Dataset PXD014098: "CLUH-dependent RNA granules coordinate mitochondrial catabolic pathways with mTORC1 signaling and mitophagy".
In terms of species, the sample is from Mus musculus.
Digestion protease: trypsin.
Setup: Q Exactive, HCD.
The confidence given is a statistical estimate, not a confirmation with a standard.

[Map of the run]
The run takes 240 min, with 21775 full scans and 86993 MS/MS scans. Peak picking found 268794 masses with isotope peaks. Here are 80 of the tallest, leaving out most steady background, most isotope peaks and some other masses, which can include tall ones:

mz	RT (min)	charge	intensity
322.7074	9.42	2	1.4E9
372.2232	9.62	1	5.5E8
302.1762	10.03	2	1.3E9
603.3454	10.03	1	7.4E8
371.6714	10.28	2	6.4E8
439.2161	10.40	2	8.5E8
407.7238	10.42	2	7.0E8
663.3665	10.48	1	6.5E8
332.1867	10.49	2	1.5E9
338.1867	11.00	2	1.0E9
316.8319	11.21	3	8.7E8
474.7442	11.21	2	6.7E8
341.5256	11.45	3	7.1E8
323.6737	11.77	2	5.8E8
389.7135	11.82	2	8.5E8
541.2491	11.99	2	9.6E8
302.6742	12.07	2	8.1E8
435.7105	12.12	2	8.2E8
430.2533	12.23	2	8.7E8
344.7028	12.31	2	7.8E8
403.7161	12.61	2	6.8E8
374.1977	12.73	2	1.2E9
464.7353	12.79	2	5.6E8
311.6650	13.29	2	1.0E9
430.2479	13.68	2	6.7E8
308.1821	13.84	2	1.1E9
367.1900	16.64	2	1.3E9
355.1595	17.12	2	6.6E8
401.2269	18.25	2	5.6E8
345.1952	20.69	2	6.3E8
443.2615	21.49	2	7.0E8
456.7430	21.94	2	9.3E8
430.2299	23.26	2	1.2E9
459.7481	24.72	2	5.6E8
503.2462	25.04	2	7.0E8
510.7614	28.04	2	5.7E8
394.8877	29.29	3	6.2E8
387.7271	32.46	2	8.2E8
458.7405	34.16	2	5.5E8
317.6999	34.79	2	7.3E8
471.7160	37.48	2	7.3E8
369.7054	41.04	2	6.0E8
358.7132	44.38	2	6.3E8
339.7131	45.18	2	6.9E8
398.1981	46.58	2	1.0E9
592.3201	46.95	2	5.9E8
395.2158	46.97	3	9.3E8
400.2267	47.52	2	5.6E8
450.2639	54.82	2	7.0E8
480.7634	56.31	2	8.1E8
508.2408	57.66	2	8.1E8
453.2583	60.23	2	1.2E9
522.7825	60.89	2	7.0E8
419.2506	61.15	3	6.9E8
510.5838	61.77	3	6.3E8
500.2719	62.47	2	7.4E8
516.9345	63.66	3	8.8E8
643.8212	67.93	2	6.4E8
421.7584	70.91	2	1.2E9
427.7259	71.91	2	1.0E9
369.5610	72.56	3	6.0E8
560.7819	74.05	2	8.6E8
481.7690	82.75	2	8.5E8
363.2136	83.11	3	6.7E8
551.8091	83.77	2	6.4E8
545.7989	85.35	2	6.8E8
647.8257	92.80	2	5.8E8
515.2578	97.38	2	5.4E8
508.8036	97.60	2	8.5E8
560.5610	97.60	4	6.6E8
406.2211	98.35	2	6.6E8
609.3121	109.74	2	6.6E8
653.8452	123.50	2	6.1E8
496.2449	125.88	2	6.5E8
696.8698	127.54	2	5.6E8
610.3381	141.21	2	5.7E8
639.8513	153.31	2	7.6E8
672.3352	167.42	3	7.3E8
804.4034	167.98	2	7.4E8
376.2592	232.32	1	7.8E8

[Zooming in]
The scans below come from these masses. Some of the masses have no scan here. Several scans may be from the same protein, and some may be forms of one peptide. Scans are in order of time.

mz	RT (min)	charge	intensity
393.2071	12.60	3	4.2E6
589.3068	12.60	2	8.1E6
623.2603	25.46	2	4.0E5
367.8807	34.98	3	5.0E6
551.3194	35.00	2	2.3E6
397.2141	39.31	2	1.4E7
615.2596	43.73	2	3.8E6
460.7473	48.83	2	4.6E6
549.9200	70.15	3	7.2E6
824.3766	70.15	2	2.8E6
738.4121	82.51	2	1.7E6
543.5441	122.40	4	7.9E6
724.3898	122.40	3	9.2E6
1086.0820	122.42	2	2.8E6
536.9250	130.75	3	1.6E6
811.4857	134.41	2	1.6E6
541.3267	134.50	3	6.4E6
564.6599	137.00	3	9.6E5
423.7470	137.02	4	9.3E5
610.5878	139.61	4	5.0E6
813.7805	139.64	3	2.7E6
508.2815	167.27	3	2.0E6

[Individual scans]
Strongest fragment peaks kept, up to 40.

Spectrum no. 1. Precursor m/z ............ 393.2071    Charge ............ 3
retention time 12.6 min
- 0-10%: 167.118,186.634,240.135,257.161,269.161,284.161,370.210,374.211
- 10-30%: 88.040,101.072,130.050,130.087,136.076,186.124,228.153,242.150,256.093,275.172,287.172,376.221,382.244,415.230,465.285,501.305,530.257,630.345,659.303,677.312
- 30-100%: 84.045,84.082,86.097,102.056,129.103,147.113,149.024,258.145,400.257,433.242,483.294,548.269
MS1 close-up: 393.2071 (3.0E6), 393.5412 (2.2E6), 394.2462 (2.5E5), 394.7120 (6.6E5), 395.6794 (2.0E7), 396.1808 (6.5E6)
Proposed sequence: KGTLTEDGTQK, 0.99
Protein: Coagulation factor V (F5, O88783)
Peak annotations: 84.082 [immonium K-NH3]; 102.056 [immonium E]; 548.269 [y5]; 129.103 [y1-H2O]; 84.045 [immonium E-H2O]; 400.257 [b4]; 147.113 [y1]; 483.294 [b5-H2O]; 433.242 [y4]; 86.097 [immonium L/I]; 258.145 [y2-NH3]; 659.303 [y6-H2O]; 677.312 [y6]; 287.172 [b3]; 101.072 [immonium Q]; 186.124 [b2]; 130.087 [y1-NH3]; 415.230 [y4-H2O]; 242.150 [b5-H2O(2+)]; 88.040 [immonium D]; 530.257 [y5-H2O]; 501.305 [b5]; 382.244 [b4-H2O]; 275.172 [y2]; 630.345 [b6]; 376.221 [y3]; 269.161 [b3-H2O]; 257.161 [y2-H2O]

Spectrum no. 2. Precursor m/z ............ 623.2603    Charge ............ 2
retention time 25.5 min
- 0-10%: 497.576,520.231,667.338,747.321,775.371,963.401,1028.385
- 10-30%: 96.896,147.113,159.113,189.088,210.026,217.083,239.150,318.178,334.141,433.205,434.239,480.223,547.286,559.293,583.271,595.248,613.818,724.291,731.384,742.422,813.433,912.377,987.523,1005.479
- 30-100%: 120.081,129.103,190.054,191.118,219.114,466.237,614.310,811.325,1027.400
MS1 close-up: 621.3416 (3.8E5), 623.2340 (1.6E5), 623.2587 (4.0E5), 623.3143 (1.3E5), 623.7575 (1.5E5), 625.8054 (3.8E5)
Proposed sequence: FADTSEDGM[Oxidation]TR, 0.90
Protein: Dimethylaniline monooxygenase [N-oxide-forming] 4 (Fmo4, Q8VHG0)
Peak annotations: 120.081 [immonium F]; 191.118 [a2]; 811.325 [y7]; 1027.400 [y9]; 219.114 [b2]; 595.248 [y5]; 334.141 [b3]; 217.083 [internal DT]; 480.223 [y4]; 724.291 [y6]; 189.088 [internal TS]; 912.377 [y8]; 963.401 [y9-CH4SO]

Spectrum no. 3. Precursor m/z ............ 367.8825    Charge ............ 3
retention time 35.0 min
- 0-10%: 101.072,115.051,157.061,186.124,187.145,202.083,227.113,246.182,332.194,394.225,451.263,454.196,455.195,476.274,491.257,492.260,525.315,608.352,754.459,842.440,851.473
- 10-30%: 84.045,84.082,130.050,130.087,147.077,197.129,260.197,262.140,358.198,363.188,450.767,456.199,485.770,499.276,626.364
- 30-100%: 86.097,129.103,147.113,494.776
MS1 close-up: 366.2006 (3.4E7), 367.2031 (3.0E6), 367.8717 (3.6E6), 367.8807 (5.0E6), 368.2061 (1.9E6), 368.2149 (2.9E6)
Proposed sequence: LSRPATITDK, 0.99
Protein: Plasminogen (Plg, P20918)
Peak annotations: 86.097 [immonium L/I]; 494.776 [y9(2+)]; 147.113 [y1]; 129.103 [y1-H2O]; 84.082 [immonium K-NH3]; 130.087 [y1-NH3]; 363.188 [y3]; 626.364 [b6]; 262.140 [y2]; 485.770 [y9-H2O(2+)]; 451.263 [y8(2+)]; 525.315 [b5]; 476.274 [y4]; 608.352 [b6-H2O]

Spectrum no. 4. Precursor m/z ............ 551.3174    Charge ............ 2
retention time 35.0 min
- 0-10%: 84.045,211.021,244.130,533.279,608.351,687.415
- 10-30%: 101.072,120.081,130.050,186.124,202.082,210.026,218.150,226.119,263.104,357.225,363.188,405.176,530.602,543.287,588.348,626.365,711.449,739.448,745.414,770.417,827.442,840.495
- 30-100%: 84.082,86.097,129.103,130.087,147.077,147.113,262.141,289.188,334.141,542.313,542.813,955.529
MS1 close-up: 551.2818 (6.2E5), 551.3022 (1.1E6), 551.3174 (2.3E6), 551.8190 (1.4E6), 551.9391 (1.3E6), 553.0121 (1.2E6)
Same neutral mass as scan 3, in a different charge state and at about the same time. Shared peaks include scan 3's b6, y1, y2 and y3.
Proposed sequence: LSRPATITDK, 0.99
Protein: Plasminogen (Plg, P20918)
Peak annotations: 129.103 [y1-H2O]; 147.113 [y1]; 955.529 [b9]; 84.082 [immonium K-NH3]; 86.097 [immonium L/I]; 130.087 [y1-NH3]; 262.141 [y2]; 542.813 [parent-H2O(2+) isotope]; 542.313 [parent-H2O(2+)]; 363.188 [y3]; 739.448 [b7]; 840.495 [b8]; 626.365 [b6]; 357.225 [b3]; 711.449 [a7]; 745.414 [y7]; 244.130 [y2-H2O]; 608.351 [b6-H2O]

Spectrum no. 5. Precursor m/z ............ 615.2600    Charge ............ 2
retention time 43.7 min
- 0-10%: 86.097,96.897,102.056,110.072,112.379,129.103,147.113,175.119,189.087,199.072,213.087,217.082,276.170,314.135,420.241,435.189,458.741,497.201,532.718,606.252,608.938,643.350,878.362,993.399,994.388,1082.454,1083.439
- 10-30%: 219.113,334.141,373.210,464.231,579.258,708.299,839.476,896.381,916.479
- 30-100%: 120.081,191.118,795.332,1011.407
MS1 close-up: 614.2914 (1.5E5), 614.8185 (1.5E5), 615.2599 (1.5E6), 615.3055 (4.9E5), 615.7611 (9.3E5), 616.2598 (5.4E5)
Relative to scan 2, this peptide measures about 16.00 Da lighter. Shared peaks include that scan's b2 and b3. Shifted by that mass: that scan's y4 to 464.231, y5 to 579.258, y6 to 708.299, y7 to 795.332, y8 to 896.381.
Proposed sequence: FADTSEDGMTR, 0.99
Protein: Dimethylaniline monooxygenase [N-oxide-forming] 4 (Fmo4, Q8VHG0)
Peak annotations: 120.081 [immonium F]; 191.118 [a2]; 1011.407 [y9]; 795.332 [y7]; 219.113 [b2]; 896.381 [y8]; 464.231 [y4]; 708.299 [y6]; 334.141 [b3]; 579.258 [y5]; 1082.454 [y10]; 993.399 [y9-H2O]; 217.082 [internal DT]; 175.119 [y1]; 189.087 [internal TS]; 435.189 [b4]; 994.388 [y9-NH3]; 497.201 [y9-H2O(2+)]; 276.170 [y2]; 532.718 [y10-H2O(2+)]; 878.362 [y8-H2O]; 199.072 [internal DT-H2O]; 102.056 [immonium E]; 606.252 [parent-H2O(2+)]

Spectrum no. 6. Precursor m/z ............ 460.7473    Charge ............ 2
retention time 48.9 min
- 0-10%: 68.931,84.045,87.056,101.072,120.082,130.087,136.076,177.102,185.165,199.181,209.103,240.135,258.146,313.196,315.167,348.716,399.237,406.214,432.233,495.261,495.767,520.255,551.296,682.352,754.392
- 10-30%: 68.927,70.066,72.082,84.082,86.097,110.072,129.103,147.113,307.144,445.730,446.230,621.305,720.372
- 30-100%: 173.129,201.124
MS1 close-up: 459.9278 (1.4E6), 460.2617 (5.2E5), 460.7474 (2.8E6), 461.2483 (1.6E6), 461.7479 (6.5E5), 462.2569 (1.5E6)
Proposed sequence: SLVTNVC[Carbamidomethyl]K, 0.99
Protein: Dimethylaniline monooxygenase [N-oxide-forming] 4 (Fmo4, Q8VHG0)
Peak annotations: 173.129 [a2]; 201.124 [b2]; 72.082 [immonium V]; 621.305 [y5]; 86.097 [immonium L/I]; 720.372 [y6]; 129.103 [y1-H2O]; 84.082 [immonium K-NH3]; 307.144 [y2]; 147.113 [y1]; 130.087 [y1-NH3]; 520.255 [y4]; 87.056 [immonium N]; 315.167 [internal VTN]; 406.214 [y3]

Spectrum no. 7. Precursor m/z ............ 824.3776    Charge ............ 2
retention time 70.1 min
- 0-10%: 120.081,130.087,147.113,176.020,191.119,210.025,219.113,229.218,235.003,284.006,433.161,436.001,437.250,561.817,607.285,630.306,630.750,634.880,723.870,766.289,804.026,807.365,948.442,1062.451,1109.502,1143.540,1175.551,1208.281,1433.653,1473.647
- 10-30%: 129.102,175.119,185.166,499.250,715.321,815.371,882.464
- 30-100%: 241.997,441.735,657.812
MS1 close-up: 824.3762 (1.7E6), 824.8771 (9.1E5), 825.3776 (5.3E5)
Against scan 5, the neutral mass is about 418.24 Da heavier. Recurring here: that scan's b2 and y1. Moved by the same mass: scan 5's y4 to 882.464 (y7 here).
Proposed sequence: FADTSEDGMTRVYR, 0.99
Protein: Dimethylaniline monooxygenase [N-oxide-forming] 4 (Fmo4, Q8VHG0)
Peak annotations: 441.735 [y7(2+)]; 657.812 [y11(2+)]; 175.119 [y1]; 815.371 [parent-H2O(2+)]; 882.464 [y7]; 715.321 [y12(2+)]; 499.250 [y8(2+)]; 120.081 [immonium F]; 766.289 [b7]; 1473.647 [b13]; 1109.502 [y9-NH3]; 433.161 [internal DTSE]; 607.285 [y10(2+)]; 219.113 [b2]; 191.119 [a2]; 437.250 [y3]

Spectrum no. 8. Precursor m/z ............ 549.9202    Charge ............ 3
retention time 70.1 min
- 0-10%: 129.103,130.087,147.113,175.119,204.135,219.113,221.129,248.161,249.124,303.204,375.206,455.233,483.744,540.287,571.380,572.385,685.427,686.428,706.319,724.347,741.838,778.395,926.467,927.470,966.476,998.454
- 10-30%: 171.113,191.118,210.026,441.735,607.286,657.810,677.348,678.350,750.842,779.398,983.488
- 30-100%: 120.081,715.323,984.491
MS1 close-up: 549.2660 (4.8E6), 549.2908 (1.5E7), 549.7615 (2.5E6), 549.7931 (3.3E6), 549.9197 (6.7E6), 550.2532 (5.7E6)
The same neutral mass as scan 7, in a different charge state and at about the same time. Shared peaks include scan 7's b2, y1, y7(2+), y10(2+), y11(2+) and y12(2+).
Proposed sequence: FADTSEDGMTRVYR, 0.90
Protein: Dimethylaniline monooxygenase [N-oxide-forming] 4 (Fmo4, Q8VHG0)
Peak annotations: 120.081 [immonium F]; 715.323 [y12(2+)]; 441.735 [y7(2+)]; 750.842 [y13(2+)]; 657.810 [y11(2+)]; 191.118 [a2]; 607.286 [y10(2+)]; 219.113 [b2]; 706.319 [y12-H2O(2+)]; 175.119 [y1]; 741.838 [y13-H2O(2+)]

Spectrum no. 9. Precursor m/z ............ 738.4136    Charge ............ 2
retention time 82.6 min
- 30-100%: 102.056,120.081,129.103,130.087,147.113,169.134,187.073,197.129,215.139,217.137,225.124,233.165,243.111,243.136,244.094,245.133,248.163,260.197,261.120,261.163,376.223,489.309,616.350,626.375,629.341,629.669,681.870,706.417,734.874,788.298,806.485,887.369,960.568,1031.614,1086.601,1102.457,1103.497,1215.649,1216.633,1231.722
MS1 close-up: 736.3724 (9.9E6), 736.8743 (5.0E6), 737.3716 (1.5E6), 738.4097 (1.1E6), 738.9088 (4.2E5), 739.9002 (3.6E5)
Proposed sequence: LMAEATKTEQLIK, 0.99
Protein: Dimethylaniline monooxygenase [N-oxide-forming] 4 (Fmo4, Q8VHG0)
Peak annotations: 147.113 [y1]; 217.137 [a2]; 616.350 [y11(2+)]; 681.870 [y12(2+)]; 129.103 [y1-H2O]; 102.056 [immonium E]; 245.133 [b2]; 260.197 [y2]; 960.568 [y8]; 1216.633 [b11]; 130.087 [y1-NH3]; 1031.614 [y9]

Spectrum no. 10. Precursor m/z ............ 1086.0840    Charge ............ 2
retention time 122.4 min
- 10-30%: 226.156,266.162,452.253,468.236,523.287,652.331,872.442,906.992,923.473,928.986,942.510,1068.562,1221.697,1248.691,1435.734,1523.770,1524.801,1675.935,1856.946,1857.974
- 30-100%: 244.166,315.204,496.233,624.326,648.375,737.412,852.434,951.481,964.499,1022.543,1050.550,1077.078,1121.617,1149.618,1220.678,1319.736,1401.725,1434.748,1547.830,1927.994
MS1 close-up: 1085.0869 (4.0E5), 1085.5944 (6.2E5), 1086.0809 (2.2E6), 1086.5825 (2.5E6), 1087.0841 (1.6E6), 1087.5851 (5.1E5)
Proposed sequence: WTAHKLDAVVVSTDYGLAPK, 0.99
Protein: Arylacetamide deacetylase (Aadac, Q99PG0)
Peak annotations: 244.166 [y2]; 1547.830 [y15]; 624.326 [b5]; 1149.618 [y11]; 1434.748 [y14]; 1022.543 [b9]; 951.481 [y9]; 1050.550 [y10]; 1927.994 [b18]; 648.375 [y6]; 496.233 [b4]; 1077.078 [parent-H2O(2+)]; 964.499 [b18(2+)]; 737.412 [b6]; 315.204 [y3]; 1220.678 [b11]; 1319.736 [y13]; 852.434 [b7]; 1121.617 [b10]; 906.992 [y17(2+)]; 468.236 [a4]; 1675.935 [y16]; 266.162 [internal HK]; 942.510 [y18(2+)]; 1248.691 [y12]; 923.473 [b8]; 1523.770 [b14]; 872.442 [b16(2+)]; 1856.946 [b17]; 928.986 [b17(2+)]; 226.156 [y2-H2O]

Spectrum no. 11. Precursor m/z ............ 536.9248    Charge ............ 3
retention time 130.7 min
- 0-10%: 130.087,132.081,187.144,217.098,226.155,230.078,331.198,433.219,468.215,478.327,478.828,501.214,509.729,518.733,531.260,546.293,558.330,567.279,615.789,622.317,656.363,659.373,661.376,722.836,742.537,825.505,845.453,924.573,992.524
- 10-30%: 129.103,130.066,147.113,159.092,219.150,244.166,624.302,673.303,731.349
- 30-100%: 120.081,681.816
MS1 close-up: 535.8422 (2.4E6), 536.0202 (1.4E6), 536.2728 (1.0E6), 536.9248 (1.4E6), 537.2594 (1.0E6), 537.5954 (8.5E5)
Proposed sequence: FVDWIEREMRNN, 0.90
Protein: Plasminogen (Plg, P20918)
Peak annotations: 120.081 [immonium F]; 681.816 [y10(2+)]; 219.150 [a2]; 159.092 [immonium W]; 673.303 [y10-NH3(2+)]; 624.302 [y9(2+)]; 731.349 [y11(2+)]; 230.078 [y2-NH3]; 615.789 [y9-NH3(2+)]; 722.836 [y11-NH3(2+)]; 531.260 [y8(2+)]

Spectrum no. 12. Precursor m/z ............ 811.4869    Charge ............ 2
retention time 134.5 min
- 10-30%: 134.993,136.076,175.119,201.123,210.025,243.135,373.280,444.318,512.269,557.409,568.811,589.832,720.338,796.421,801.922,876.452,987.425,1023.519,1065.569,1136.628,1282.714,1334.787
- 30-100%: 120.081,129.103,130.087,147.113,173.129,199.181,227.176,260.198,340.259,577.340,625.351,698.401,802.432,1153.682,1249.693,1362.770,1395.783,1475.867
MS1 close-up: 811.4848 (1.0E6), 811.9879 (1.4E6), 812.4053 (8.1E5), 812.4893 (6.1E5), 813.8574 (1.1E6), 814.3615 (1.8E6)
Proposed sequence: LILEPNNRDIALLK, 0.99
Protein: Plasminogen (Plg, P20918)
Peak annotations: 199.181 [a2]; 227.176 [b2]; 1153.682 [y10]; 129.103 [y1-H2O]; 577.340 [y10(2+)]; 1362.770 [b12]; 147.113 [y1]; 260.198 [y2]; 1249.693 [b11]; 698.401 [y12(2+)]; 130.087 [y1-NH3]; 625.351 [b11(2+)]; 1475.867 [b13]; 340.259 [b3]; 1395.783 [y12]; 1282.714 [y11]; 243.135 [internal LE]; 1065.569 [b9]; 557.409 [y5]; 373.280 [y3]; 589.832 [b10(2+)]; 1334.787 [a12]; 444.318 [y4]

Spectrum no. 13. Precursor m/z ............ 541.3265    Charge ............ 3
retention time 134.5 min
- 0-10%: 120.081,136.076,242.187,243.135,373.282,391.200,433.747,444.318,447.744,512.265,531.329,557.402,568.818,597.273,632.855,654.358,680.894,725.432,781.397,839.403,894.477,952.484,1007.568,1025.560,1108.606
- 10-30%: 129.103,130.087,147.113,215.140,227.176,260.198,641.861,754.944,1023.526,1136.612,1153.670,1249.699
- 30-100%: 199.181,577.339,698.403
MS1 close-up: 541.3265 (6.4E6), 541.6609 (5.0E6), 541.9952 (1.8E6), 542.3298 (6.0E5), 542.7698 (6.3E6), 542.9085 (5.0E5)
The same neutral mass as scan 12, at another charge and at about the same time. Recurring here: scan 12's y1, y2, y3, y4, y5, y10, y10(2+) and y12(2+).
Proposed sequence: LILEPNNRDIALLK, 0.99
Protein: Plasminogen (Plg, P20918)
Peak annotations: 698.403 [y12(2+)]; 199.181 [a2]; 577.339 [y10(2+)]; 227.176 [b2]; 147.113 [y1]; 129.103 [y1-H2O]; 260.198 [y2]; 641.861 [y11(2+)]; 754.944 [y13(2+)]; 1153.670 [y10]; 215.140 [internal LE-CO]; 130.087 [y1-NH3]; 1249.699 [b11]; 243.135 [internal LE]; 632.855 [y11-H2O(2+)]; 557.402 [y5]; 373.282 [y3]; 242.187 [y2-H2O]; 444.318 [y4]; 597.273 [internal PNNRD]

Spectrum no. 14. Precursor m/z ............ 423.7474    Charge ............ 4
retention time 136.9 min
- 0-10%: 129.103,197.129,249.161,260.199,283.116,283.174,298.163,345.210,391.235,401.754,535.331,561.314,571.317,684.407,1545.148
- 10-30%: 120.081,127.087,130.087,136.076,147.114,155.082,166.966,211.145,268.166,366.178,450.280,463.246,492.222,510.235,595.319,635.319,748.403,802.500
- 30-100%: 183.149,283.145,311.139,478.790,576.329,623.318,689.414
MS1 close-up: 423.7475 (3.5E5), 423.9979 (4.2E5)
Proposed sequence: DIHSGLIGPLLIC[Carbamidomethyl]RK, 0.99
Protein: Coagulation factor V (F5, O88783)
Peak annotations: 478.790 [y8(2+)]; 183.149 [internal PL-CO]; 576.329 [y4]; 623.318 [b6]; 689.414 [y5]; 510.235 [b5]; 155.082 [internal GP]; 450.280 [y7(2+)]; 147.114 [y1]; 211.145 [internal PL]; 268.166 [internal IGP]; 595.319 [a6]; 127.087 [internal GP-CO]; 130.087 [y1-NH3]; 802.500 [y6]; 492.222 [b5-H2O]; 463.246 [y3]; 366.178 [b3]; 129.103 [y1-H2O]; 535.331 [y9(2+)]; 401.754 [y6(2+)]; 345.210 [y5(2+)]

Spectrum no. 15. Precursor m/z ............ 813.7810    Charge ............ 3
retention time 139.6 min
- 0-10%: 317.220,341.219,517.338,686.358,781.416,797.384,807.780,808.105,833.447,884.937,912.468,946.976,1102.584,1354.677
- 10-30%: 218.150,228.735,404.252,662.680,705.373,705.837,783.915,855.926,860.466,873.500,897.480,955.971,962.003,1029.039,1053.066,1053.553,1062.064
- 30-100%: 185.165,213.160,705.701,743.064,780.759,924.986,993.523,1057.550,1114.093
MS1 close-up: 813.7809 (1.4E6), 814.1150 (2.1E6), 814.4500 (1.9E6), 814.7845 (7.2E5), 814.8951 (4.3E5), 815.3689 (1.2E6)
Proposed sequence: VILGAHEEYIRGLDVQEISVAK, 0.99
Protein: Plasminogen (Plg, P20918)
Peak annotations: 743.064 [y20(3+)]; 1114.093 [y20(2+)]; 185.165 [a2]; 1057.550 [y19(2+)]; 213.160 [b2]; 993.523 [y17(2+)]; 924.986 [y16(2+)]; 705.701 [y19(3+) isotope]; 780.759 [y21(3+)]; 962.003 [b17(2+)]; 218.150 [y2]; 1053.066 [b19-H2O(2+)]; 705.373 [y19(3+)]; 1053.553 [b19-NH3(2+)]; 1029.039 [y18(2+)]; 404.252 [y4]; 860.466 [y15(2+)]; 783.915 [b14(2+)]; 873.500 [y8]; 897.480 [b16(2+)]; 1062.064 [b19(2+)]; 808.105 [parent-NH3(3+)]; 517.338 [y5]; 317.220 [y3]; 833.447 [b15(2+)]; 1102.584 [b20-H2O(2+)]; 807.780 [parent-H2O(3+)]

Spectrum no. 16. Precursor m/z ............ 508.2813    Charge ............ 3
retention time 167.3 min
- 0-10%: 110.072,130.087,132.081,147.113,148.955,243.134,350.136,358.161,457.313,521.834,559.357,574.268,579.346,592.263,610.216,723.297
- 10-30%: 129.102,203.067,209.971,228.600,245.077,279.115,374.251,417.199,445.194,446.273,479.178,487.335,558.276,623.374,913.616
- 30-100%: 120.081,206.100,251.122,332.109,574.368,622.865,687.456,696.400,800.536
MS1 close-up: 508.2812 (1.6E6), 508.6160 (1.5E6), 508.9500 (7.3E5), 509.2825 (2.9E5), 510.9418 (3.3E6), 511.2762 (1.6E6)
Proposed sequence: MFSDEILLSLARK, 0.99
Protein: Protein O-glucosyltransferase 3 (Poglut3, G5E897)
Peak annotations: 251.122 [a2]; 574.368 [y5]; 687.456 [y6]; 800.536 [y7]; 120.081 [immonium F]; 622.865 [y11(2+)]; 332.109 [internal SDE]; 696.400 [y12(2+)]; 445.194 [internal SDEI]; 487.335 [y4]; 374.251 [y3]; 203.067 [internal SD]; 913.616 [y8]; 245.077 [internal DE]; 129.102 [y1-H2O]; 279.115 [b2]; 479.178 [internal FSDE]; 521.834 [y9(2+)]; 358.161 [internal DEI]; 147.113 [y1]; 610.216 [b5]; 243.134 [internal EI]; 350.136 [internal FSD]; 723.297 [b6]; 130.087 [y1-NH3]; 457.313 [y8(2+)]; 579.346 [y10(2+)]

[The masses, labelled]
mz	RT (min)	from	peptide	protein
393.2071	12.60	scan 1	KGTLTEDGTQK	F5
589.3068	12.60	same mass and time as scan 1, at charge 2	KGTLTEDGTQK	F5
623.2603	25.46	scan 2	FADTSEDGM[Oxidation]TR	Fmo4
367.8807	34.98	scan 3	LSRPATITDK	Plg
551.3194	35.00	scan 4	LSRPATITDK	Plg
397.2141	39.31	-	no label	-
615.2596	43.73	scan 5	FADTSEDGMTR	Fmo4
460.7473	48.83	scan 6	SLVTNVC[Carbamidomethyl]K	Fmo4
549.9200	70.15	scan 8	FADTSEDGMTRVYR	Fmo4
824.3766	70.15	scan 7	FADTSEDGMTRVYR	Fmo4
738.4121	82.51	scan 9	LMAEATKTEQLIK	Fmo4
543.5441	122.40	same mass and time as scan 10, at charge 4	WTAHKLDAVVVSTDYGLAPK	Aadac
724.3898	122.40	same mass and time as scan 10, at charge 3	WTAHKLDAVVVSTDYGLAPK	Aadac
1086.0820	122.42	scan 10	WTAHKLDAVVVSTDYGLAPK	Aadac
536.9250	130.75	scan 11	FVDWIEREMRNN	Plg
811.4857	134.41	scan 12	LILEPNNRDIALLK	Plg
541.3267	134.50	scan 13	LILEPNNRDIALLK	Plg
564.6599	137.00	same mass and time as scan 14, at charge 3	DIHSGLIGPLLIC[Carbamidomethyl]RK	F5
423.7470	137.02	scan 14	DIHSGLIGPLLIC[Carbamidomethyl]RK	F5
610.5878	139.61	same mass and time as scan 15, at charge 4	VILGAHEEYIRGLDVQEISVAK	Plg
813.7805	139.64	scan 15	VILGAHEEYIRGLDVQEISVAK	Plg
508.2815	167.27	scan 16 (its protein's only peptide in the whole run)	MFSDEILLSLARK	Poglut3 (rests on one peptide)

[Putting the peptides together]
- Scans 1 and 14: 2 peptides of Coagulation factor V (F5, O88783). These scans cover residues 194-204 and 1699-1713 of its 2183 residues.
- Scans 2, 5, 6, 7, 8 and 9: 4 peptides of Dimethylaniline monooxygenase [N-oxide-forming] 4 (Fmo4, Q8VHG0). These scans cover residues 43-64 and 403-415 of its 560 residues.
- Scans 3, 4, 11, 12, 13 and 15: 4 peptides of Plasminogen (Plg, P20918). These scans cover residues 637-682 and 801-812 of its 812 residues.